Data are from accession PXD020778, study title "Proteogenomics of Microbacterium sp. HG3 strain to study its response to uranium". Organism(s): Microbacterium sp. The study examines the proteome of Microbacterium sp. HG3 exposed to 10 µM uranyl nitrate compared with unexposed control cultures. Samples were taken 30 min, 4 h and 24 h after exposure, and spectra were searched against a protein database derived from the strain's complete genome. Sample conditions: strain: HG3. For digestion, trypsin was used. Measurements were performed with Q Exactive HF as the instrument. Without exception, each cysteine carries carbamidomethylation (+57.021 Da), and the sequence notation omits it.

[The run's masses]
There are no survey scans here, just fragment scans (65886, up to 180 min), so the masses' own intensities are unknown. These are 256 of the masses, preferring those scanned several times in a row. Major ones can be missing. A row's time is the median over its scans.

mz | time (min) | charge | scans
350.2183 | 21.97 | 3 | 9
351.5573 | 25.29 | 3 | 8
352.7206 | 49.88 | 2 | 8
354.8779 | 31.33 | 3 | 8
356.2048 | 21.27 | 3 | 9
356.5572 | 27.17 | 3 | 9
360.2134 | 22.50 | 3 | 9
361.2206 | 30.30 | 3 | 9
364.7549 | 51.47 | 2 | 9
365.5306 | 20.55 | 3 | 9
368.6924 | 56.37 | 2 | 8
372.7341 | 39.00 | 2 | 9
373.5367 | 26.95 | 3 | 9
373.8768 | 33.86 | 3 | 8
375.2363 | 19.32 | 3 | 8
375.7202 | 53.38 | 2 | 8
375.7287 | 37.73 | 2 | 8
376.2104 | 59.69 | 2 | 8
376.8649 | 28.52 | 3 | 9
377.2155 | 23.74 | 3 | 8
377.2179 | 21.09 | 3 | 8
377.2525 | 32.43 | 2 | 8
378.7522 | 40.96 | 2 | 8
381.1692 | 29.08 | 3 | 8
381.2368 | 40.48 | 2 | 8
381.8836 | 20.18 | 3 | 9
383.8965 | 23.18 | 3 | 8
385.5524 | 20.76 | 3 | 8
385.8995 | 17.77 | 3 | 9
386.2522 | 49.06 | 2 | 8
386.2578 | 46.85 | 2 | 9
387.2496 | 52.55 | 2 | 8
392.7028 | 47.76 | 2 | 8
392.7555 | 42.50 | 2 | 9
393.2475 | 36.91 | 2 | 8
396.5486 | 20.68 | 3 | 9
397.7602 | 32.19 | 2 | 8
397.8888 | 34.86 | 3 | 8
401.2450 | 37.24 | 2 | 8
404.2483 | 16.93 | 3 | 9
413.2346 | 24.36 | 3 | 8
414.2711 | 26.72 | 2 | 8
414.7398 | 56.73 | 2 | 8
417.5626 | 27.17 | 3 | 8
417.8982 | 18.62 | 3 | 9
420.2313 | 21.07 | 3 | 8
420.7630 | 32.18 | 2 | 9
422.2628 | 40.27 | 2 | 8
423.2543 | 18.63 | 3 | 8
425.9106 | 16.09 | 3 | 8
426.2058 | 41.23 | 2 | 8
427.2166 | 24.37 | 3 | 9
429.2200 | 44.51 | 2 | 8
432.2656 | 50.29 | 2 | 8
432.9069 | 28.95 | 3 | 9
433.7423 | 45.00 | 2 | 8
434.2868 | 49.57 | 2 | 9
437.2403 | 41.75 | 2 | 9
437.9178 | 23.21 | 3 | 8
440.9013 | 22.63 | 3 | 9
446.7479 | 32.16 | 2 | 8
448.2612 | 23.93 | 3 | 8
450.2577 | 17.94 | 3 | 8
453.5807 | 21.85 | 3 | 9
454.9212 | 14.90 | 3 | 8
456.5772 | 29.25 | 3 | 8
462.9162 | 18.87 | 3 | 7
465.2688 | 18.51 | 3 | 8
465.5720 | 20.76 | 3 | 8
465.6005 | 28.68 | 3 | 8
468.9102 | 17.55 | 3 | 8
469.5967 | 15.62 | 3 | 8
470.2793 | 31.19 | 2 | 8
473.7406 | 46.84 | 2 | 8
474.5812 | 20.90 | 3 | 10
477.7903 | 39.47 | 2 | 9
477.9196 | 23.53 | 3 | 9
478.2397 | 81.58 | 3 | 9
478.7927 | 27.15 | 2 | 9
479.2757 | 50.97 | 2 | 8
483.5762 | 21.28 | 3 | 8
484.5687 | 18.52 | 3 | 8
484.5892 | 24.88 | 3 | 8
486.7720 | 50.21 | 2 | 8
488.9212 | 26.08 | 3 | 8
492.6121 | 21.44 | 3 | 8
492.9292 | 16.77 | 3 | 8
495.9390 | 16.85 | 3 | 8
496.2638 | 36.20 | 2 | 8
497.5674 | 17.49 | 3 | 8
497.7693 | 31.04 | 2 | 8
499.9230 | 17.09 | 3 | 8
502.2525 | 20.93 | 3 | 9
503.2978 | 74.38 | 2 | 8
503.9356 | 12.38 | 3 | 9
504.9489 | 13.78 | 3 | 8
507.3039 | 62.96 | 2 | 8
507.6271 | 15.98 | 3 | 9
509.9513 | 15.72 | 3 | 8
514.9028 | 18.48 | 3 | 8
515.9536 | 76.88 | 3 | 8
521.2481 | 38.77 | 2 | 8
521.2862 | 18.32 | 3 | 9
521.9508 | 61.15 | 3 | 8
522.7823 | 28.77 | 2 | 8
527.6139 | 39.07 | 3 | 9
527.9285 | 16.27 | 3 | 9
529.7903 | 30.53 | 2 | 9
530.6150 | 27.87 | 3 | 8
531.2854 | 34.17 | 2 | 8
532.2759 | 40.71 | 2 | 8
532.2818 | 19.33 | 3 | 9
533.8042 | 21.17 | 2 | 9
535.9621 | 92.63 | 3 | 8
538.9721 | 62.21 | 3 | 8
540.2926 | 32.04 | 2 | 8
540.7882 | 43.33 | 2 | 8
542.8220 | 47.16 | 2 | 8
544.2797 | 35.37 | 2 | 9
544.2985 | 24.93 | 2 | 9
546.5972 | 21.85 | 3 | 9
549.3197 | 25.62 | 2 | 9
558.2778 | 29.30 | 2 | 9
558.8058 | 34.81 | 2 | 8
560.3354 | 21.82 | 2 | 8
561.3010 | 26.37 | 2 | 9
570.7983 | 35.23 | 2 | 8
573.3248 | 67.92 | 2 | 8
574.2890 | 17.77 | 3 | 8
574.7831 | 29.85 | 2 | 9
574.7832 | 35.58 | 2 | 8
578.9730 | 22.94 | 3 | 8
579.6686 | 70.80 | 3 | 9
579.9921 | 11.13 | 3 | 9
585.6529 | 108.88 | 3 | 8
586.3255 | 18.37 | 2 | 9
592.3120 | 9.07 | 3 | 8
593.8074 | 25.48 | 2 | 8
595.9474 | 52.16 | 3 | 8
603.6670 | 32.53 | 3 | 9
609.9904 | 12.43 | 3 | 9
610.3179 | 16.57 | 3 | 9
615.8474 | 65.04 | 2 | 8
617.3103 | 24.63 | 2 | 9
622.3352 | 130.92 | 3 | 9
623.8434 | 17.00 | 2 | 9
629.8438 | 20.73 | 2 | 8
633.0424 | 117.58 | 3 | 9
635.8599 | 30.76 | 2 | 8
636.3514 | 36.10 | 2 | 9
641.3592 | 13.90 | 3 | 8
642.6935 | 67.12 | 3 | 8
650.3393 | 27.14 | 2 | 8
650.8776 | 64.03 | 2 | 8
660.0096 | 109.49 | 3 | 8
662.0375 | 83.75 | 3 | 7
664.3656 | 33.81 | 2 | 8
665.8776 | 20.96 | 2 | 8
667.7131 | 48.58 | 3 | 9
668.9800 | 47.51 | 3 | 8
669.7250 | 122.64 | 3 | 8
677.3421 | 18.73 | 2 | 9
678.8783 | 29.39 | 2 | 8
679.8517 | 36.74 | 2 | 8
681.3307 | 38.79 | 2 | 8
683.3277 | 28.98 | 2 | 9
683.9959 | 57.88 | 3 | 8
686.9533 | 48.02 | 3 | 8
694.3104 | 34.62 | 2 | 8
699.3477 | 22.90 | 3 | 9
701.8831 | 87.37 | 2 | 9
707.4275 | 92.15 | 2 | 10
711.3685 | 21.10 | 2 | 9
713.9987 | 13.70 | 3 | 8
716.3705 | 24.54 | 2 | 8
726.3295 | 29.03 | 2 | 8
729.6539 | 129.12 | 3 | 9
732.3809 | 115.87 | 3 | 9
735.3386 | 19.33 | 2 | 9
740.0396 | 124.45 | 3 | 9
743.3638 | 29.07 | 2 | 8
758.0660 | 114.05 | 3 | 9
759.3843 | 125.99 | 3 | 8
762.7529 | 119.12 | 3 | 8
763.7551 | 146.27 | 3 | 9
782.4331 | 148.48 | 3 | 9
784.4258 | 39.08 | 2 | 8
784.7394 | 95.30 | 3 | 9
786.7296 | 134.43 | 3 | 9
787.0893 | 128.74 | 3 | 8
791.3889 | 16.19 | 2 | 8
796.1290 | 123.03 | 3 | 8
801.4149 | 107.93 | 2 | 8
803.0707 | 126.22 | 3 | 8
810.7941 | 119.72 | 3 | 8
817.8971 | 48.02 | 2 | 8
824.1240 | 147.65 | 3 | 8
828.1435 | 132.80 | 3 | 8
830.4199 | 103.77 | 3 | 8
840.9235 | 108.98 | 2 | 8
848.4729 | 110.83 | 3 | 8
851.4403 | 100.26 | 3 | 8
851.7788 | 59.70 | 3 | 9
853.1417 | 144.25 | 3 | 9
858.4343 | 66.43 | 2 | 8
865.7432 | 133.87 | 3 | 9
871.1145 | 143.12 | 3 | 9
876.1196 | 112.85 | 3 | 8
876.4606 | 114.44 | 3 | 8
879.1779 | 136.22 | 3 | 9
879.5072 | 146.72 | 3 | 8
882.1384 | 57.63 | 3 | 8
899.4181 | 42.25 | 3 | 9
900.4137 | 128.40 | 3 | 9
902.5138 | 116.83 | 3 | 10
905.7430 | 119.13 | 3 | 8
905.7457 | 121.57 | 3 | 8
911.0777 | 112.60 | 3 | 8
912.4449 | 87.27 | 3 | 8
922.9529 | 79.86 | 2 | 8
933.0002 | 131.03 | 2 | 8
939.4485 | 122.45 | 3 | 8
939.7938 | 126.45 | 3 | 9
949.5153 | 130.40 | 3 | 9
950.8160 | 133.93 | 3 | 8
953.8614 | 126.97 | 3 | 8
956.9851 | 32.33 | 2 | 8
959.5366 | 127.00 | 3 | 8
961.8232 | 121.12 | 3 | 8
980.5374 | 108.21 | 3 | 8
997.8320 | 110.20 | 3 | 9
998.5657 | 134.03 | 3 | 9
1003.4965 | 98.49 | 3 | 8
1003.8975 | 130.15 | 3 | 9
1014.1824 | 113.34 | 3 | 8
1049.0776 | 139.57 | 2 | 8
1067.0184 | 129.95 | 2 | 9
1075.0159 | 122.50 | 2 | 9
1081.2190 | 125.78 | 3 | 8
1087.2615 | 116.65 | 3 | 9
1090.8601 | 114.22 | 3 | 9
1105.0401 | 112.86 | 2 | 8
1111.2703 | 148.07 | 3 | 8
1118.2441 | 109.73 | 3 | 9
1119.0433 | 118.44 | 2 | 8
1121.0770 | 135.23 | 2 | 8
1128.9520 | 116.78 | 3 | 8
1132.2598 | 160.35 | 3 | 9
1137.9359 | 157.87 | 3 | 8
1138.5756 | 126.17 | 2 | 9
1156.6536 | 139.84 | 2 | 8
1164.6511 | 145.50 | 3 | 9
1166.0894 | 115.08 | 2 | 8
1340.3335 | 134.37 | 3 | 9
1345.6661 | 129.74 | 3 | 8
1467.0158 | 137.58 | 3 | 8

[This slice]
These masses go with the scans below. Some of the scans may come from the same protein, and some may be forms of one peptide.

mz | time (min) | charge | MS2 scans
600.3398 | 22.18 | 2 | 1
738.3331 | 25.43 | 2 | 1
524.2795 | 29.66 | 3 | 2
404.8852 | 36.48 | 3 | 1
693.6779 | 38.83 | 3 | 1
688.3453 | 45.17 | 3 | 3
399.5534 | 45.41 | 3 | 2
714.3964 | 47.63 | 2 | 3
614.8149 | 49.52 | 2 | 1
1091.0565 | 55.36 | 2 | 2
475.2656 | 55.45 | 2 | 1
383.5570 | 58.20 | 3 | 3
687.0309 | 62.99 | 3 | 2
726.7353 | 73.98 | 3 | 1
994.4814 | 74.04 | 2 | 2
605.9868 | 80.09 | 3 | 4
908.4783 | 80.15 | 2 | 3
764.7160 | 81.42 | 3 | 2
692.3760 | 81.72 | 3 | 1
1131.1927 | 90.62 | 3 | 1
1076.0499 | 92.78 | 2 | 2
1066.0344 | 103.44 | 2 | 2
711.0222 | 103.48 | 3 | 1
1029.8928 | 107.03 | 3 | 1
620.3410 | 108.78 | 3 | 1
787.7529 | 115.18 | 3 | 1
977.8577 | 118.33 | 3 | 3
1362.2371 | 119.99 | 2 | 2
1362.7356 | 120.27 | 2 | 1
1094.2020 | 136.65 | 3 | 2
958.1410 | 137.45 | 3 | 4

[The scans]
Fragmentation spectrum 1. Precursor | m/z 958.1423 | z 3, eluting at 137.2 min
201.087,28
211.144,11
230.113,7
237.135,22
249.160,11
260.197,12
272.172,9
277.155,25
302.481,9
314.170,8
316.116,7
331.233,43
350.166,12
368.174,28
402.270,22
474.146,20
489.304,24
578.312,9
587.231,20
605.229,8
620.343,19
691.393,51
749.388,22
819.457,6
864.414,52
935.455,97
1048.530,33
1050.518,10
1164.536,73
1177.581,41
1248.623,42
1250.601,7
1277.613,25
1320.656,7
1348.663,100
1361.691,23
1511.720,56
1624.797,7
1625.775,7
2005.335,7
Likeliest peptide: HVMPLIQDDDLAYLAELADEMSAAIK (confident)
Identified fragments:
  201.087 AE internal
  211.144 PL internal
  230.113 SAA internal
  237.135 b2
  249.160 YL-CO internal
  260.197 y2
  277.155 YL internal
  314.170 LAE internal
  316.116 ADE internal
  331.233 y3
  350.166 b3-H2O
  368.174 b3
  402.270 y4
  474.146 QDDD internal
  489.304 y5
  578.312 b5
  620.343 y6
  691.393 b6
  749.388 y7
  819.457 b7
  864.414 y8
  935.455 y9
  1048.530 y10
  1164.536 b10
  1177.581 y11
  1248.623 y12
  1277.613 b11
  1320.656 a12
  1348.663 b12
  1361.691 y13
  1511.720 b13
  1624.797 b14

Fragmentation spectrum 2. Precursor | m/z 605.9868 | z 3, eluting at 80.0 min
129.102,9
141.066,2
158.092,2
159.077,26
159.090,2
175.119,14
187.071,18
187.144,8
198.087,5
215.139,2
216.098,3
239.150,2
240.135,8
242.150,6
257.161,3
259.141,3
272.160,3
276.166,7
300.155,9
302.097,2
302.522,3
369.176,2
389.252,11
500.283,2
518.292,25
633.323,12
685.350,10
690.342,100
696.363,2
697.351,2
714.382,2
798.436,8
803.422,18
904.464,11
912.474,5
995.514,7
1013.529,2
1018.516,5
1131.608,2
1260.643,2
Likeliest peptide: DAIQKEINTLGDELTR (confident)
Source protein: Flagellin (F6W70_14100, A0AAD3X1E7, Microbacterium maritypicum)
Identified fragments:
  158.092 y1-NH3
  159.077 a2
  175.119 y1
  187.071 b2
  187.144 TL-CO internal
  198.087 NT-H2O internal
  215.139 TL internal
  216.098 NT internal
  242.150 IQ internal
  257.161 QK internal
  259.141 y2-NH3
  272.160 a3
  276.166 y2
  300.155 b3
  302.097 GDE internal
  389.252 y3
  500.283 y4-H2O
  518.292 y4
  633.323 y5
  685.350 b6
  690.342 y6
  798.436 b7
  803.422 y7
  904.464 y8
  912.474 b8
  995.514 b9-H2O
  1013.529 b9
  1018.516 y9
  1131.608 y10
  1260.643 y11

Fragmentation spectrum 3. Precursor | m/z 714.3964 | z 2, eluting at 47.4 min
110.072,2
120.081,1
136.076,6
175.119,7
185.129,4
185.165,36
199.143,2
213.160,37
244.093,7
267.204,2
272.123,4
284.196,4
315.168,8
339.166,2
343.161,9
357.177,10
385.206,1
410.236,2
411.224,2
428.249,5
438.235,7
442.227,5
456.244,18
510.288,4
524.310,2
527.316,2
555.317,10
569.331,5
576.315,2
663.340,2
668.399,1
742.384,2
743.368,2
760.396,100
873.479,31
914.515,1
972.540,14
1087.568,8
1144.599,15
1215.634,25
Likeliest peptide: VLAGDVLPSGGSVTR (confident)
Source protein: ABC-F family ATP-binding cassette domain-containing protein (PWF71_07410, A0AAJ6AQM1, Microbacterium maritypicum)
Identified fragments:
  175.119 y1
  185.129 LA internal
  185.165 a2
  213.160 b2
  244.093 AGD internal
  272.123 GDV internal
  284.196 b3
  343.161 AGDV internal
  357.177 LAGD internal
  385.206 GDVL internal
  428.249 a5
  438.235 b5-H2O
  456.244 b5
  527.316 a6
  555.317 b6
  576.315 y6
  663.340 y7
  668.399 b7
  742.384 y8-H2O
  743.368 y8-NH3
  760.396 y8
  873.479 y9
  972.540 y10
  1087.568 y11
  1144.599 y12
  1215.634 y13

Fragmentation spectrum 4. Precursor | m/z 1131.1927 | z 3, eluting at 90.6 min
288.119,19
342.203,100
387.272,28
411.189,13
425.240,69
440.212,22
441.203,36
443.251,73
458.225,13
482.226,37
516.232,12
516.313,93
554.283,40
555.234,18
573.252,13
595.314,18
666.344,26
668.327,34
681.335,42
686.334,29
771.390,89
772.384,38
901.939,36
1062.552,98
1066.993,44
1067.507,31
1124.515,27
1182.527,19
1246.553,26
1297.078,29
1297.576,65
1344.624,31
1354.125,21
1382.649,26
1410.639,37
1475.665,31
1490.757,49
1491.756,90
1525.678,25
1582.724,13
Likeliest peptide: DILTEGGLTEDDLGCPASWPSDSSTRDELVR (fairly confident)
Identified fragments:
  288.119 TEG internal
  342.203 b3
  387.272 y3
  425.240 b4-H2O
  443.251 b4
  516.313 y4
  554.283 b5-H2O
  668.327 b7-H2O
  681.335 y12 2+
  686.334 b7
  901.939 y16 2+
  1062.552 y9
  1066.993 y19 2+
  1124.515 y20 2+
  1246.553 y22 2+
  1297.078 y23 2+
  1297.576 y23 2+ iso1
  1344.624 y12-NH3
  1410.639 y26 2+
  1525.678 y28 2+

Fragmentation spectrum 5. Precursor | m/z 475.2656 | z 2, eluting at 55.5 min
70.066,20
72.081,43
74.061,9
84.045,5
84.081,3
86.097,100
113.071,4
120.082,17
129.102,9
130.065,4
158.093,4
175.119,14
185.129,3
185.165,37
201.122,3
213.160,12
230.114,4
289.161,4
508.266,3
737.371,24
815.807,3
Likeliest peptide: IVTQWFR (leaning)
Source protein: Undecaprenyl-diphosphate phosphatase (NMQ05_09195, A0ACD4BCE2, Microbacterium maritypicum), if the peptide is right
Identified fragments:
  72.081 immonium V
  74.061 immonium T
  84.045 immonium Q-NH3
  86.097 immonium L/I
  120.082 immonium F
  158.093 y1-NH3
  175.119 y1
  185.165 a2
  201.122 VT internal
  213.160 b2
  230.114 TQ internal
  508.266 y3
  737.371 y5

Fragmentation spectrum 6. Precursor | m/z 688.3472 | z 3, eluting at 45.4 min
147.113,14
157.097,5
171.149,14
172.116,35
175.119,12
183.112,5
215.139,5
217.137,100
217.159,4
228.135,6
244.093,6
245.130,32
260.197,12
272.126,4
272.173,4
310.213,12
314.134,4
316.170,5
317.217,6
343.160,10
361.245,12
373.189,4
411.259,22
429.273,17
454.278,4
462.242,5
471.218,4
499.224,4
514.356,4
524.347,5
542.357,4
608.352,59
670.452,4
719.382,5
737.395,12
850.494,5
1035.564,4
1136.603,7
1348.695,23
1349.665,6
Likeliest peptide: MLAGVDQPDTGQLEPGHGLK (confident)
Source protein: ABC-F family ATP-binding cassette domain-containing protein (PWF71_07410, A0AAJ6AQM1, Microbacterium maritypicum)
Identified fragments:
  147.113 y1
  157.097 GV internal
  217.137 a2
  228.135 AGV internal
  244.093 DQ internal
  245.130 b2
  260.197 y2
  272.126 GVD internal
  314.134 PDT internal
  316.170 b3
  317.217 y3
  343.160 VDQ internal
  373.189 b4
  454.278 y4
  608.352 y6
  719.382 y7-H2O
  737.395 y7
  850.494 y8
  1035.564 y10
  1136.603 y11
  1348.695 y13

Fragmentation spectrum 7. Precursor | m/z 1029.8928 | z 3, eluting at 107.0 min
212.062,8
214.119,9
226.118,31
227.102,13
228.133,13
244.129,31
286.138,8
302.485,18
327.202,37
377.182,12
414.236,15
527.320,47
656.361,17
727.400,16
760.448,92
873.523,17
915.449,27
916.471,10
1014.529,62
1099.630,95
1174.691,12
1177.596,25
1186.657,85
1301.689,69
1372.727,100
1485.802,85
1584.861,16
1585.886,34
Likeliest peptide: VADKIEAGMVYVNLVLADSPELPFGGVKR (confident)
Source protein: Succinate-semialdehyde dehydrogenase (MLI01_04300, A0A4Y4B152, Microbacterium maritypicum)
Identified fragments:
  214.119 VN internal
  227.102 PE internal
  228.133 NL internal
  244.129 DK internal
  286.138 b3
  327.202 VNL internal
  377.182 YVN internal
  414.236 b4
  527.320 b5
  656.361 b6
  727.400 b7
  760.448 y7
  873.523 y8
  915.449 b9
  1014.529 b10
  1099.630 y10
  1177.596 b11
  1186.657 y11
  1301.689 y12
  1372.727 y13
  1485.802 y14
  1584.861 y15

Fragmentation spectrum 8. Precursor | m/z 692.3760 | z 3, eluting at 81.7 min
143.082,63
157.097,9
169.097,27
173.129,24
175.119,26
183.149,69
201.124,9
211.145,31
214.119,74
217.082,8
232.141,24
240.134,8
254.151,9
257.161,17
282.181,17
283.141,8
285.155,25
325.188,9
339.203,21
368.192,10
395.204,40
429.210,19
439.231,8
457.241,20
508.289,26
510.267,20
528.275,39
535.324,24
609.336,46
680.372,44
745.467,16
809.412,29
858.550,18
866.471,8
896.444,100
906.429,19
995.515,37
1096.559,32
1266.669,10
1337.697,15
Likeliest peptide: AAAASGVPIAGLTVSEATIYGR (confident)
Identified fragments:
  143.082 b2
  157.097 GV internal
  173.129 TV-CO internal
  175.119 y1
  183.149 PI-CO internal
  201.124 TV internal
  211.145 PI internal
  214.119 b3
  217.082 SE internal
  232.141 y2
  254.151 GVP internal
  257.161 a4
  282.181 PIA internal
  285.155 b4
  339.203 PIAG internal
  395.204 y3
  429.210 b6
  508.289 y4
  510.267 b7-H2O
  528.275 b7
  609.336 y5
  680.372 y6
  809.412 y7
  866.471 b11
  896.444 y8
  995.515 y9
  1096.559 y10
  1266.669 y12
  1337.697 y13

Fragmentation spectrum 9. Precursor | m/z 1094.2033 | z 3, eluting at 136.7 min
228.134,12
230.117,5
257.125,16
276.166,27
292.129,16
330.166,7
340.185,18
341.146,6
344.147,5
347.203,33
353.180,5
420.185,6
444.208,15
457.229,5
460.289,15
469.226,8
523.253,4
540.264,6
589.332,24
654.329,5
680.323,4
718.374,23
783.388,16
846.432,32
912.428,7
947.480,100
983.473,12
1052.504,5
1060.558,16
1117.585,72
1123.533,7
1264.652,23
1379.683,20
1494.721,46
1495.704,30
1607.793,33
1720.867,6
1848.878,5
Likeliest peptide: SELNPLEEASAYQQLLDDFGITQEELATR (confident)
Identified fragments:
  228.134 LN internal
  257.125 QQ internal
  276.166 y2
  292.129 YQ internal
  330.166 b3
  340.185 PLE internal
  344.147 LDD internal
  347.203 y3
  420.185 YQQ internal
  444.208 b4
  457.229 LLDD internal
  460.289 y4
  469.226 PLEE internal
  523.253 b5-H2O
  540.264 PLEEA internal
  589.332 y5
  718.374 y6
  783.388 b7
  846.432 y7
  912.428 b8
  947.480 y8
  983.473 b9
  1060.558 y9
  1117.585 y10
  1123.533 b11-H2O
  1264.652 y11
  1379.683 y12
  1494.721 y13
  1607.793 y14
  1720.867 y15

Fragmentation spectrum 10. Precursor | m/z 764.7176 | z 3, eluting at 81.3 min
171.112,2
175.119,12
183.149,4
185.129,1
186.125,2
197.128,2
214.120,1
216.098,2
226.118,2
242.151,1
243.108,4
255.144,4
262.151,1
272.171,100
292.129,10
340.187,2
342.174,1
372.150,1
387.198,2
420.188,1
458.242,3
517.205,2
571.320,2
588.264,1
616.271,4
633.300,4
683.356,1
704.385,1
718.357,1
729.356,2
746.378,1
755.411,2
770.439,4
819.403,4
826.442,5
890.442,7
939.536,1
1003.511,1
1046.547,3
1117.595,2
Likeliest peptide: GAYQNVLATNEQIATM(ox)IADPR (confident)
Source protein: Succinate-semialdehyde dehydrogenase (MLI01_04300, A0A4Y4B152, Microbacterium maritypicum)
Identified fragments:
  175.119 y1
  185.129 LA internal
  186.125 NV-CO internal
  214.120 NV internal
  216.098 TN internal
  242.151 QI internal
  243.108 QN internal
  255.144 y2-NH3
  272.171 y2
  292.129 b3
  372.150 NEQ internal
  387.198 y3
  420.188 b4
  517.205 b5-NH3
  571.320 y5
  616.271 b6-NH3
  633.300 b6
  718.357 y6
  729.356 b7-NH3
  746.378 b7
  819.403 y7
  826.442 y8-CH4SO
  890.442 y8

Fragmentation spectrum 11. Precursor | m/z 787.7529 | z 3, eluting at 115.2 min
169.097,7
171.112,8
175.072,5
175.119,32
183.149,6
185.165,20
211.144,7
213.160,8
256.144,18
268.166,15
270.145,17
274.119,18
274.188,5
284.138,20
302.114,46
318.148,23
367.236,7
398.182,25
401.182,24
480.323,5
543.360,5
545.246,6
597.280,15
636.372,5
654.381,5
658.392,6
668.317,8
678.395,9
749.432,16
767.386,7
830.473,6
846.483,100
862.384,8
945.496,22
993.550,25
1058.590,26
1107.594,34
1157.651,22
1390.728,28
Likeliest peptide: SSLGPLVGIM(ox)PWNFPAYQIVR (confident)
Source protein: Succinate-semialdehyde dehydrogenase (MLI01_04300, A0A4Y4B152, Microbacterium maritypicum)
Identified fragments:
  169.097 PA internal
  171.112 LG internal
  175.072 b2
  175.119 y1
  183.149 PL-CO internal
  185.165 LV-CO internal
  211.144 PL internal
  213.160 LV internal
  256.144 PW-CO internal
  268.166 LGP internal
  270.145 b3-H2O
  274.188 y2
  284.138 PW internal
  318.148 GIM(ox) internal
  367.236 GPLV internal
  398.182 PWN internal
  636.372 b7-H2O
  654.381 b7
  678.395 y5
  749.432 y6
  846.483 y7
  993.550 y8
  1107.594 y9
  1390.728 y11

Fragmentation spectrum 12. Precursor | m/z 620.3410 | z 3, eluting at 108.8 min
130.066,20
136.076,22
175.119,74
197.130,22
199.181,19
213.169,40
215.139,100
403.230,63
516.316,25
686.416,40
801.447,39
Likeliest peptide: EIALFHYAIDGLLLDR (fairly confident)
Source protein: TetR/AcrR family transcriptional regulator (PWF71_17450, A0AAJ5VB75, Microbacterium maritypicum)
Identified fragments:
  136.076 immonium Y
  175.119 y1
  215.139 a2
  403.230 y3
  516.316 y4
  686.416 y6
  801.447 y7

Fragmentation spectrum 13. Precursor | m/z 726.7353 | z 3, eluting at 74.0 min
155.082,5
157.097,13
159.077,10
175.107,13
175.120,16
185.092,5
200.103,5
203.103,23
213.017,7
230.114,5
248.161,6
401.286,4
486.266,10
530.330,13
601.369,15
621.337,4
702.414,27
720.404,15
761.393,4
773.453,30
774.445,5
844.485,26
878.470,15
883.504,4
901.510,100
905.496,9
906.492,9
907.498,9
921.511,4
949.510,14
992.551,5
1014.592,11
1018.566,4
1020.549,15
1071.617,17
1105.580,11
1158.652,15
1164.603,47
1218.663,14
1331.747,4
Likeliest peptide: TRTYVVTGAASGIGAATAELLR (confident)
Source protein: SDR family oxidoreductase (F6W70_16630, A0AAD3ZXS6, Microbacterium maritypicum)
Identified fragments:
  159.077 TG internal
  175.120 y1
  200.103 GAA internal
  230.114 TGA internal
  401.286 y3
  530.330 y4
  601.369 y5
  621.337 b5
  702.414 y6
  720.404 b6
  773.453 y7
  844.485 y8
  878.470 b8
  883.504 y9-H2O
  901.510 y9
  921.511 a9
  949.510 b9
  992.551 a10
  1014.592 y10
  1020.549 b10
  1071.617 y11
  1158.652 y12
  1164.603 b12

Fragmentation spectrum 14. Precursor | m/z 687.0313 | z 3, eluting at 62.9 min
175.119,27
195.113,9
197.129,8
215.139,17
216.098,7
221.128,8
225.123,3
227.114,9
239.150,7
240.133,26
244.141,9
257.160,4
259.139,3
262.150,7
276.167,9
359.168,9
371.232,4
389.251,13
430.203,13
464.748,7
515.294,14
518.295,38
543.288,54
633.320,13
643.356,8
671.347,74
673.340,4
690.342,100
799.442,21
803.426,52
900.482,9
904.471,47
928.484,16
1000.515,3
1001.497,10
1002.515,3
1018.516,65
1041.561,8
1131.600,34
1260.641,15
Relative to scan 2, the neutral mass is about 243.13 Da heavier. Shared peaks include scan 2's y4, y5, y6, y7, y8, y9, y10 and y11. Moved by the same mass: scan 2's b2 to 430.203 (b4 here), b3 to 543.288 (b5 here), b6 to 928.484 (b8 here), b7 to 1041.561 (b9 here).
Likeliest peptide: SRDAIQKEINTLGDELTR (confident)
Source protein: Flagellin (F6W70_14100, A0AAD3X1E7, Microbacterium maritypicum)
Identified fragments:
  175.119 y1
  197.129 TL-H2O internal
  215.139 TL internal
  216.098 NT internal
  227.114 b2-NH3
  244.141 b2
  257.160 QK internal
  259.139 y2-NH3
  276.167 y2
  359.168 b3
  389.251 y3
  430.203 b4
  464.748 b8 2+
  515.294 a5
  518.295 y4
  543.288 b5
  633.320 y5
  643.356 a6
  671.347 b6
  690.342 y6
  799.442 b7
  803.426 y7
  904.471 y8
  928.484 b8
  1001.497 y9-NH3
  1018.516 y9
  1041.561 b9
  1131.600 y10
  1260.641 y11

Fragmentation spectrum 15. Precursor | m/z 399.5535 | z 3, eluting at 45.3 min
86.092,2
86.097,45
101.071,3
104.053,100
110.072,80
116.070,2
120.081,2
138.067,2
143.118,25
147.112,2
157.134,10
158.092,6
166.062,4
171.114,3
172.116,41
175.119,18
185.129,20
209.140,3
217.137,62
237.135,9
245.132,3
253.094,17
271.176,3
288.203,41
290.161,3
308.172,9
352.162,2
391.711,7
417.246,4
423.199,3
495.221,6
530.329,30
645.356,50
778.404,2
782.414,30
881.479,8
Likeliest peptide: MLAVHDLEIR (confident)
Source protein: ABC-F family ATP-binding cassette domain-containing protein (PWF71_07410, A0AAJ6AQM1, Microbacterium maritypicum)
Identified fragments:
  86.097 immonium L/I
  104.053 immonium M
  110.072 immonium H
  143.118 AV-CO internal
  157.134 LA-CO internal
  158.092 y1-NH3
  171.114 AV internal
  175.119 y1
  185.129 LA internal
  209.140 VH-CO internal
  217.137 a2
  237.135 VH internal
  245.132 b2
  253.094 HD internal
  271.176 y2-NH3
  288.203 y2
  308.172 AVH internal
  352.162 VHD internal
  391.711 y6 2+
  417.246 y3
  423.199 AVHD internal
  495.221 HDLE internal
  530.329 y4
  645.356 y5
  782.414 y6
  881.479 y7

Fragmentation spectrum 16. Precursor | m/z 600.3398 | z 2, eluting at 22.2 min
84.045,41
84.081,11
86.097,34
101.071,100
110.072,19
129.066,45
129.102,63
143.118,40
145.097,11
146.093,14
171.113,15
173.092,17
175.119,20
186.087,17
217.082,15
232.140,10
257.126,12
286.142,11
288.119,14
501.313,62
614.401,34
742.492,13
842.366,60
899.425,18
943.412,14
Likeliest peptide: VADGDKIGLVGR (confident)
Source protein: ABC-F family ATP-binding cassette domain-containing protein (PWF71_07410, A0AAJ6AQM1, Microbacterium maritypicum)
Identified fragments:
  84.081 immonium K-NH3
  86.097 immonium L/I
  143.118 a2
  171.113 b2
  175.119 y1
  232.140 y2
  286.142 b3
  501.313 y5
  614.401 y6
  742.492 y7

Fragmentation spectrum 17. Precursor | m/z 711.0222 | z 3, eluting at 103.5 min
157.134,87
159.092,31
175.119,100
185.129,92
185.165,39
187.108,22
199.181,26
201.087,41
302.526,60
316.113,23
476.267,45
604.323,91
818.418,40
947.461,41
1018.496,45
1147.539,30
Likeliest peptide: ALAELQNMLEAEDVQGLMR (fairly confident)
Identified fragments:
  157.134 a2
  175.119 y1
  185.129 b2
  201.087 AE internal
  316.113 AED internal
  476.267 y4
  604.323 y5
  818.418 y7
  947.461 y8
  1018.496 y9
  1147.539 y10

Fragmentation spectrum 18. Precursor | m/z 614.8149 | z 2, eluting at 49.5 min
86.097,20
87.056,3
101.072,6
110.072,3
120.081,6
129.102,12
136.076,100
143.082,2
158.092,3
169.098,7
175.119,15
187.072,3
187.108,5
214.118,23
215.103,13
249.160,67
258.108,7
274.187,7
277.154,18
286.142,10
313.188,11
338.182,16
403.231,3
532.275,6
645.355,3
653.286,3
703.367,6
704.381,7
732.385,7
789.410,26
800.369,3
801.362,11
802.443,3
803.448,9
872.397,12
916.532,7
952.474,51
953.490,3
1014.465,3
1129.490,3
Likeliest peptide: YLYGSIEEVR (confident)
Identified fragments:
  86.097 immonium L/I
  136.076 immonium Y
  158.092 y1-NH3
  175.119 y1
  249.160 a2
  274.187 y2
  277.154 b2
  403.231 y3
  532.275 y4
  645.355 y5
  732.385 y6
  789.410 y7
  952.474 y8

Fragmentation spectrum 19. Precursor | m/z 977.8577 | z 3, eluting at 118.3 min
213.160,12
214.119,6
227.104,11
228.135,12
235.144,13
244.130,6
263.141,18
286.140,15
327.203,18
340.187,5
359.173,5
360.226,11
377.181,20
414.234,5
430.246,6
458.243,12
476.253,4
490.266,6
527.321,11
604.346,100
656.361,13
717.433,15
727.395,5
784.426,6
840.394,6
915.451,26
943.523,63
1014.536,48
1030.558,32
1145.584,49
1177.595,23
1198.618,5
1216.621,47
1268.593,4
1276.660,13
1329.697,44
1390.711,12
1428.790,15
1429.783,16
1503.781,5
Relative to scan 7, this peptide measures about 156.11 Da lighter. Recurring here: scan 7's b3, b4, b5, b6, b7, b9, b10 and b11. Moved by the same mass: that scan's y7 to 604.346 (y6 here), y8 to 717.433 (y7 here), y10 to 943.523 (y9 here), y11 to 1030.558 (y10 here), y12 to 1145.584 (y11 here).
Likeliest peptide: VADKIEAGMVYVNLVLADSPELPFGGVK (confident)
Source protein: Succinate-semialdehyde dehydrogenase (MLI01_04300, A0A4Y4B152, Microbacterium maritypicum)
Identified fragments:
  213.160 LV internal
  214.119 VN internal
  227.104 PE internal
  228.135 NL internal
  235.144 VY-CO internal
  244.130 DK internal
  263.141 VY internal
  286.140 b3
  327.203 VNL internal
  340.187 PEL internal
  359.173 AGMV internal
  360.226 y4
  377.181 YVN internal
  414.234 b4
  458.243 b9 2+
  476.253 VYVN internal
  490.266 y5-NH3
  527.321 b5
  604.346 y6
  656.361 b6
  717.433 y7
  727.395 b7
  784.426 b8
  915.451 b9
  943.523 y9
  1014.536 b10
  1030.558 y10
  1145.584 y11
  1177.595 b11
  1198.618 y12-H2O
  1216.621 y12
  1276.660 b12
  1329.697 y13
  1390.711 b13
  1428.790 y14
  1429.783 y14 iso1
  1503.781 b14

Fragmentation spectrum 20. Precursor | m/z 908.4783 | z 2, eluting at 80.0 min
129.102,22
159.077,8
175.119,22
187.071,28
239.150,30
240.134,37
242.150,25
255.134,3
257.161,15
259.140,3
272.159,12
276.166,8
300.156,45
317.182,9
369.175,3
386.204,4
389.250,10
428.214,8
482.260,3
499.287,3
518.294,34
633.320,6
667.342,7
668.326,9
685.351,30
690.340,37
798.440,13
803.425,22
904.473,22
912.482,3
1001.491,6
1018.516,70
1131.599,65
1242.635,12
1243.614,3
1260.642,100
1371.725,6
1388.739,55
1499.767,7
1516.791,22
Same neutral mass as scan 2, in a different charge state and at about the same time. Shared peaks include scan 2's y4, y5, y6, y7, y8, y9, y10 and y11.
Likeliest peptide: DAIQKEINTLGDELTR (confident)
Source protein: Flagellin (F6W70_14100, A0AAD3X1E7, Microbacterium maritypicum)
Identified fragments:
  159.077 a2
  175.119 y1
  187.071 b2
  242.150 IQ internal
  257.161 QK internal
  259.140 y2-NH3
  272.159 a3
  276.166 y2
  300.156 b3
  386.204 QKE internal
  389.250 y3
  428.214 b4
  499.287 IQKE internal
  518.294 y4
  633.320 y5
  667.342 b6-H2O
  668.326 b6-NH3
  685.351 b6
  690.340 y6
  798.440 b7
  803.425 y7
  904.473 y8
  912.482 b8
  1001.491 y9-NH3
  1018.516 y9
  1131.599 y10
  1242.635 y11-H2O
  1243.614 y11-NH3
  1260.642 y11
  1388.739 y12
  1499.767 y13-NH3
  1516.791 y13

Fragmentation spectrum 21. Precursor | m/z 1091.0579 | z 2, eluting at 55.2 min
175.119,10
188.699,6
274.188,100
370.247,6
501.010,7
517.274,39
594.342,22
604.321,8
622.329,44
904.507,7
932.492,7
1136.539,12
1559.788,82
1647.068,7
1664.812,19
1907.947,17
Likeliest peptide: VGAGLSHPNVLTFGQADGADVR (fairly confident)
Identified fragments:
  175.119 y1
  274.188 y2
  517.274 y5
  604.321 b7-H2O
  622.329 b7
  904.507 a10
  932.492 b10
  1136.539 y11
  1559.788 y15
  1664.812 b17
  1907.947 b20

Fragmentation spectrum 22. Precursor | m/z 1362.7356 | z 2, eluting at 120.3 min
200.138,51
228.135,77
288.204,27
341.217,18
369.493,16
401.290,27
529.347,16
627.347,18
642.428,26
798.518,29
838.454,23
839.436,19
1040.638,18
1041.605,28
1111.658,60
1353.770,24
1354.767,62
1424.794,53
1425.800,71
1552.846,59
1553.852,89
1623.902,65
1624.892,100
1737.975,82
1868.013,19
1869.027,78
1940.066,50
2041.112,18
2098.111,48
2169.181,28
Likeliest peptide: NILSQAGTAMLAQ(deam)ANQANQGVLQLLR (tentative) or NILSQAGTAMLAQANQ(deam)ANQGVLQLLR (doubtful) or NILSQAGTAMLAQAN(deam)QANQGVLQLLR (doubtful)
Source protein: Flagellin (F6W70_14100, A0AAD3X1E7, Microbacterium maritypicum)
Identified fragments, taking the likeliest candidate:
  200.138 a2
  228.135 b2
  288.204 y2
  341.217 b3
  401.290 y3
  529.347 y4
  627.347 b6
  642.428 y5
  798.518 y7
  838.454 b9-H2O
  839.436 b9-NH3
  1040.638 y9
  1111.658 y10
  1353.770 y12
  1424.794 y13
  1425.800 y13 iso1
  1553.852 y14
  1624.892 y15
  1737.975 y16
  1869.027 y17
  1940.066 y18
  2041.112 y19
  2098.111 y20
  2169.181 y21

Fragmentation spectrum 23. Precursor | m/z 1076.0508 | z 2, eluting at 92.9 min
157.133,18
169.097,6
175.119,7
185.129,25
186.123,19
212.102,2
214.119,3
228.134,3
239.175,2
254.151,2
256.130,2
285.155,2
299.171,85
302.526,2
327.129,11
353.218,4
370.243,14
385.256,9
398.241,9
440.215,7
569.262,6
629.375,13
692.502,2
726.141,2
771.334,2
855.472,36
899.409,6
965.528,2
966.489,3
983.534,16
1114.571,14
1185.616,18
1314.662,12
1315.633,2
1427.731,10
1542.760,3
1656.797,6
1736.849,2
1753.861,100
Likeliest peptide: ALNVPNDLEAMQPEPFPLR (confident)
Source protein: SGNH/GDSL hydrolase family protein (F6W70_08090, A0AAD3ZZT0, Microbacterium maritypicum)
Identified fragments:
  157.133 a2
  175.119 y1
  185.129 b2
  186.123 NV-CO internal
  212.102 PN internal
  214.119 NV internal
  228.134 LN internal
  299.171 b3
  327.129 PND internal
  370.243 a4
  385.256 y3
  398.241 b4
  440.215 PNDL internal
  629.375 y5
  855.472 y7
  965.528 y8-H2O
  966.489 b9
  983.534 y8
  1114.571 y9
  1185.616 y10
  1314.662 y11
  1427.731 y12
  1542.760 y13
  1656.797 y14
  1736.849 y15-NH3
  1753.861 y15

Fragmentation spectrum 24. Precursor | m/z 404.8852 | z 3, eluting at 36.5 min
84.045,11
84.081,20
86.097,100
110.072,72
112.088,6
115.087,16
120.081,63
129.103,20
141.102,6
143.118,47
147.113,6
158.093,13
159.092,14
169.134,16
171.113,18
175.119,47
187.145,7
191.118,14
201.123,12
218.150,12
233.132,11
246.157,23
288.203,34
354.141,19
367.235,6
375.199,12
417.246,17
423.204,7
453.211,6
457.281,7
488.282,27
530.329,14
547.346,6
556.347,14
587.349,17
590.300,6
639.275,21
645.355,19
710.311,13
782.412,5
Against scan 15, the neutral mass is about 16.00 Da heavier. The peaks in common include scan 15's y1, y2, y3, y4, y5 and y6.
Likeliest peptide: M(ox)LAVHDLEIR (confident)
Source protein: ABC-F family ATP-binding cassette domain-containing protein (PWF71_07410, A0AAJ6AQM1, Microbacterium maritypicum)
Identified fragments:
  84.045 immonium E-H2O
  86.097 immonium L/I
  110.072 immonium H
  112.088 immonium R-NH3
  143.118 AV-CO internal
  158.093 y1-NH3
  171.113 AV internal
  175.119 y1
  233.132 a2
  288.203 y2
  367.235 b4-CH4SO
  417.246 y3
  530.329 y4
  645.355 y5
  782.412 y6
Apparently also in the isolation window: KAGLSVAVLEAR (3+), giving y2 246.157, y3 375.199, y4 488.282, b6 556.347, y5 587.349

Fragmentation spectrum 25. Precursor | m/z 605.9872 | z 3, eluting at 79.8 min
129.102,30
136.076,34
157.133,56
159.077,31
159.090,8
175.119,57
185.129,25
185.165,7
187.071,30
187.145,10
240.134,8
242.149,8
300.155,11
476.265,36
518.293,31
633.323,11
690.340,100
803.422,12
The same precursor as scan 2 and at about the same time. The peaks in common include that scan's b2, b3, y1, y4, y5, y6 and y7.
Likeliest peptide: DAIQKEINTLGDELTR (fairly confident)
Source protein: Flagellin (F6W70_14100, A0AAD3X1E7, Microbacterium maritypicum)
Identified fragments:
  157.133 AI-CO internal
  159.077 a2
  175.119 y1
  185.129 AI internal
  187.071 b2
  242.149 IQ internal
  300.155 b3
  518.293 y4
  633.323 y5
  690.340 y6
  803.422 y7

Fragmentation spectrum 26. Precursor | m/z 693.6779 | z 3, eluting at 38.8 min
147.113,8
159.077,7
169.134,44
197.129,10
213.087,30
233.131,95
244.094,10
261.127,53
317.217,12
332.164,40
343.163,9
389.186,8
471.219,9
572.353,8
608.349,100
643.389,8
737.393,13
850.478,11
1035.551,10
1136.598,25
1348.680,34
Against scan 6, this peptide measures about 15.99 Da heavier. Recurring here: that scan's y1, y3, y6, y7, y8, y10, y11 and y13. Shifted by that mass: that scan's b2 to 261.127, b3 to 332.164, b4 to 389.186.
Likeliest peptide: M(ox)LAGVDQPDTGQLEPGHGLK (confident)
Source protein: ABC-F family ATP-binding cassette domain-containing protein (PWF71_07410, A0AAJ6AQM1, Microbacterium maritypicum)
Identified fragments:
  147.113 y1
  159.077 TG internal
  197.129 b2-CH4SO
  213.087 PD internal
  233.131 a2
  244.094 DQ internal
  261.127 b2
  317.217 y3
  332.164 b3
  343.163 VDQ internal
  389.186 b4
  608.349 y6
  737.393 y7
  850.478 y8
  1035.551 y10
  1136.598 y11
  1348.680 y13

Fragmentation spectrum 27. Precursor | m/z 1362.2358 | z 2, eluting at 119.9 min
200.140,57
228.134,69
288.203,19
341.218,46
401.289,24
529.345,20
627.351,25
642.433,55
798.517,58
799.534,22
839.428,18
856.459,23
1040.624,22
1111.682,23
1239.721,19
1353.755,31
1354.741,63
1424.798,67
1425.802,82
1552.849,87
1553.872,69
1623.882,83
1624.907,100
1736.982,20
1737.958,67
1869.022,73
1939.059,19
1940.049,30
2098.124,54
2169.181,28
Likeliest peptide: NILSQAGTAMLAQANQANQGVLQLLR (confident)
Source protein: Flagellin (F6W70_14100, A0AAD3X1E7, Microbacterium maritypicum)
Identified fragments:
  200.140 a2
  228.134 b2
  288.203 y2
  341.218 b3
  401.289 y3
  529.345 y4
  627.351 b6
  642.433 y5
  798.517 y7
  839.428 b9-NH3
  856.459 b9
  1040.624 y9
  1239.721 y11
  1353.755 y12
  1424.798 y13
  1425.802 y13 iso1
  1552.849 y14
  1623.882 y15
  1736.982 y16
  1939.059 y18
  1940.049 y18 iso1

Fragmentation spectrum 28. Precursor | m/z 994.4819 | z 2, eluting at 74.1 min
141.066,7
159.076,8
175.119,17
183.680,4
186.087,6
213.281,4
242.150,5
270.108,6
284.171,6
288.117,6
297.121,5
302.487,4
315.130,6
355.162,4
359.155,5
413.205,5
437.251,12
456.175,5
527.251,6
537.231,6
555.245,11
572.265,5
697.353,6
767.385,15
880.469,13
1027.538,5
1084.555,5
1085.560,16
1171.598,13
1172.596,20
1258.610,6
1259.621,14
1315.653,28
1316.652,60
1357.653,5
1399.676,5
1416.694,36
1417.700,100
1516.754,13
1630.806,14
Likeliest peptide: GTEANVTGSSGFLAMQYVR (confident)
Source protein: HtaA domain-containing protein (PWF71_02330, A0AAJ5VC56, Microbacterium maritypicum)
Identified fragments:
  141.066 b2-H2O
  159.076 b2
  175.119 y1
  186.087 AN internal
  270.108 b3-H2O
  288.117 b3
  297.121 EAN-H2O internal
  315.130 EAN internal
  359.155 b4
  437.251 y3
  456.175 b5-NH3
  555.245 b6-NH3
  572.265 b6
  767.385 y6
  880.469 y7
  1027.538 y8
  1084.555 y9
  1171.598 y10
  1258.610 y11
  1315.653 y12
  1399.676 y13-NH3
  1416.694 y13

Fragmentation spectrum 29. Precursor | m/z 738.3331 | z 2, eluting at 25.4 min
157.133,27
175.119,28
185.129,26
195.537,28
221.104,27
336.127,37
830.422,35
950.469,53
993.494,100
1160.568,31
Likeliest peptide: (pyro)-QHSM(ox)PDASTIYAR (fairly confident)
Source protein: a variant or close relative of HtaA domain-containing protein (PWF71_02330, A0AAJ5VC56, Microbacterium maritypicum)
Identified fragments:
  175.119 y1
  221.104 a2
  336.127 b3
  993.494 y9

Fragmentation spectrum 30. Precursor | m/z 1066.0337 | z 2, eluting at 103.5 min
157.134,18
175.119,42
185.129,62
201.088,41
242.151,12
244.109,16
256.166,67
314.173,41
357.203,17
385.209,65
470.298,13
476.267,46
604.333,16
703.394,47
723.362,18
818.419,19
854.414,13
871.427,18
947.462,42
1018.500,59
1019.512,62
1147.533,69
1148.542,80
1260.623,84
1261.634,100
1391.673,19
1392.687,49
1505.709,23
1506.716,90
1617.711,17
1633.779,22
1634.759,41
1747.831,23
The same neutral mass as scan 17, in a different charge state and at about the same time. The peaks in common include that scan's b2, y1, y4, y7, y8, y9 and y10.
Likeliest peptide: ALAELQNMLEAEDVQGLMR (confident)
Identified fragments:
  157.134 a2
  175.119 y1
  185.129 b2
  201.088 AE internal
  242.151 LQ internal
  256.166 b3
  314.173 LAE internal
  385.209 b4
  476.267 y4
  703.394 y6
  723.362 b7-NH3
  818.419 y7
  854.414 b8-NH3
  871.427 b8
  947.462 y8
  1018.500 y9
  1019.512 y9 iso1
  1147.533 y10
  1148.542 y10 iso1
  1260.623 y11
  1261.634 y11 iso1
  1391.673 y12
  1505.709 y13
  1633.779 y14

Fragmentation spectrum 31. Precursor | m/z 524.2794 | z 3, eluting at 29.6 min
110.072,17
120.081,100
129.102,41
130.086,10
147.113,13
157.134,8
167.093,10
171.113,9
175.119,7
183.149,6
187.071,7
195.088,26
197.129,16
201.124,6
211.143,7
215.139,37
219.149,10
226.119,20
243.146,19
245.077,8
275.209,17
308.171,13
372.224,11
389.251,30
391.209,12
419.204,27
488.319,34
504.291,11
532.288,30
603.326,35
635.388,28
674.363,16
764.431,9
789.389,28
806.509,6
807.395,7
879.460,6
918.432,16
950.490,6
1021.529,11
Likeliest peptide: ELGHLAADEFVNKK (confident)
Source protein: Succinate-semialdehyde dehydrogenase (MLI01_04300, A0A4Y4B152, Microbacterium maritypicum)
Identified fragments:
  110.072 immonium H
  120.081 immonium F
  129.102 y1-H2O
  130.086 y1-NH3
  147.113 y1
  167.093 GH-CO internal
  171.113 LG internal
  187.071 AD internal
  195.088 GH internal
  215.139 a2
  243.146 NK internal
  245.077 DE internal
  275.209 y2
  308.171 LGH internal
  372.224 y3-NH3
  389.251 y3
  419.204 b4-H2O
  488.319 y4
  532.288 b5-H2O
  603.326 b6-H2O
  635.388 y5
  674.363 b7-H2O
  764.431 y6
  789.389 b8-H2O
  807.395 b8
  879.460 y7
  918.432 b9-H2O
  950.490 y8
  1021.529 y9

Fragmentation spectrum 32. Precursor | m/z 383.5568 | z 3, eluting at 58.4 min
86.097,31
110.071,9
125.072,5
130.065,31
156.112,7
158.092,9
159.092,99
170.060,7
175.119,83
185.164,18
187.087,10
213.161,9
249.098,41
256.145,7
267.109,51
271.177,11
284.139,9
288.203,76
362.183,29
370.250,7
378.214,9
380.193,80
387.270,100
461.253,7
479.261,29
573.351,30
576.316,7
Likeliest peptide: EHLVPWVLR (confident)
Source protein: SGNH/GDSL hydrolase family protein (F6W70_08090, A0AAD3ZZT0, Microbacterium maritypicum)
Identified fragments:
  86.097 immonium L/I
  110.071 immonium H
  158.092 y1-NH3
  159.092 immonium W
  175.119 y1
  185.164 LV-CO internal
  213.161 LV internal
  249.098 b2-H2O
  256.145 PW-CO internal
  267.109 b2
  271.177 y2-NH3
  284.139 PW internal
  288.203 y2
  362.183 b3-H2O
  380.193 b3
  387.270 y3
  461.253 b4-H2O
  479.261 b4
  573.351 y4
  576.316 b5

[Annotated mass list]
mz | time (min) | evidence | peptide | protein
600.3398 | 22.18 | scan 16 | VADGDKIGLVGR | ABC-F family ATP-binding cassette domain-containing protein (A0AAJ6AQM1)
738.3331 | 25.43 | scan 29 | (pyro)-QHSM(ox)PDASTIYAR | a variant or close relative of HtaA domain-containing protein (A0AAJ5VC56)
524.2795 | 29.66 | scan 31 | ELGHLAADEFVNKK | Succinate-semialdehyde dehydrogenase (A0A4Y4B152)
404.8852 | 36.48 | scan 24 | M(ox)LAVHDLEIR | ABC-F family ATP-binding cassette domain-containing protein (A0AAJ6AQM1)
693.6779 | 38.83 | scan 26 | M(ox)LAGVDQPDTGQLEPGHGLK | ABC-F family ATP-binding cassette domain-containing protein (A0AAJ6AQM1)
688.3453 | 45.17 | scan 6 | MLAGVDQPDTGQLEPGHGLK | ABC-F family ATP-binding cassette domain-containing protein (A0AAJ6AQM1)
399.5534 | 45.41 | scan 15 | MLAVHDLEIR | ABC-F family ATP-binding cassette domain-containing protein (A0AAJ6AQM1)
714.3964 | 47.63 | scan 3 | VLAGDVLPSGGSVTR | ABC-F family ATP-binding cassette domain-containing protein (A0AAJ6AQM1)
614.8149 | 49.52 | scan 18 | YLYGSIEEVR | -
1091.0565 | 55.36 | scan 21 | VGAGLSHPNVLTFGQADGADVR | -
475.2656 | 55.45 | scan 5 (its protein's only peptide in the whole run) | IVTQWFR (uncertain) | Undecaprenyl-diphosphate phosphatase (A0ACD4BCE2), if the peptide is right (rests on one peptide)
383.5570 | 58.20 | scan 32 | EHLVPWVLR | SGNH/GDSL hydrolase family protein (A0AAD3ZZT0)
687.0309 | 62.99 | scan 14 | SRDAIQKEINTLGDELTR | Flagellin (A0AAD3X1E7)
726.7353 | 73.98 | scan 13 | TRTYVVTGAASGIGAATAELLR | SDR family oxidoreductase (A0AAD3ZXS6)
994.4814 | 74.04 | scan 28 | GTEANVTGSSGFLAMQYVR | HtaA domain-containing protein (A0AAJ5VC56)
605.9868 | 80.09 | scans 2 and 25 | DAIQKEINTLGDELTR | Flagellin (A0AAD3X1E7)
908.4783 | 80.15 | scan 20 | DAIQKEINTLGDELTR | Flagellin (A0AAD3X1E7)
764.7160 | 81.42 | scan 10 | GAYQNVLATNEQIATM(ox)IADPR | Succinate-semialdehyde dehydrogenase (A0A4Y4B152)
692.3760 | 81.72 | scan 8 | AAAASGVPIAGLTVSEATIYGR | -
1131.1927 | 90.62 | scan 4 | DILTEGGLTEDDLGCPASWPSDSSTRDELVR | -
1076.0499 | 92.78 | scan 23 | ALNVPNDLEAMQPEPFPLR | SGNH/GDSL hydrolase family protein (A0AAD3ZZT0)
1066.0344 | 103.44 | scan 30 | ALAELQNMLEAEDVQGLMR | -
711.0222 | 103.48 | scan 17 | ALAELQNMLEAEDVQGLMR | -
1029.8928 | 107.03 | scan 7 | VADKIEAGMVYVNLVLADSPELPFGGVKR | Succinate-semialdehyde dehydrogenase (A0A4Y4B152)
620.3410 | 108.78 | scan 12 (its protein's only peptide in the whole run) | EIALFHYAIDGLLLDR | TetR/AcrR family transcriptional regulator (A0AAJ5VB75) (rests on one peptide)
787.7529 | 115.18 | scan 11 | SSLGPLVGIM(ox)PWNFPAYQIVR | Succinate-semialdehyde dehydrogenase (A0A4Y4B152)
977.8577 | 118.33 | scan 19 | VADKIEAGMVYVNLVLADSPELPFGGVK | Succinate-semialdehyde dehydrogenase (A0A4Y4B152)
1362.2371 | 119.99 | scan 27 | NILSQAGTAMLAQANQANQGVLQLLR | Flagellin (A0AAD3X1E7)
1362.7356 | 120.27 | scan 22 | NILSQAGTAMLAQ(deam)ANQANQGVLQLLR (site uncertain) | Flagellin (A0AAD3X1E7)
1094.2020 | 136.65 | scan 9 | SELNPLEEASAYQQLLDDFGITQEELATR | -
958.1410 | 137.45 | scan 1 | HVMPLIQDDDLAYLAELADEMSAAIK | -

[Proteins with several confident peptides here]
- Scans 2, 14, 20, 22, 25 and 27: 3 peptides of Flagellin (F6W70_14100, A0AAD3X1E7, Microbacterium maritypicum). These scans cover residues 108-125 and 251-276 of its 276 residues.
- Scans 3, 6, 15, 16, 24 and 26: 4 peptides of ABC-F family ATP-binding cassette domain-containing protein (PWF71_07410, A0AAJ6AQM1, Microbacterium maritypicum). These scans cover residues 1-10, 24-35, 46-60 and 370-389 of its 532 residues.
- Scans 7, 10, 11, 19 and 31: 5 peptides of Succinate-semialdehyde dehydrogenase (MLI01_04300, A0A4Y4B152, Microbacterium maritypicum). These scans cover residues 122-142, 181-201, 402-430 and 436-449 of its 454 residues.
- Scans 23 and 32: 2 peptides of SGNH/GDSL hydrolase family protein (F6W70_08090, A0AAD3ZZT0, Microbacterium maritypicum). These scans cover residues 207-225 and 240-248 of its 275 residues.
- Scans 28 and 29: 2 peptides of HtaA domain-containing protein (PWF71_02330, A0AAJ5VC56, Microbacterium maritypicum) or of its close relatives.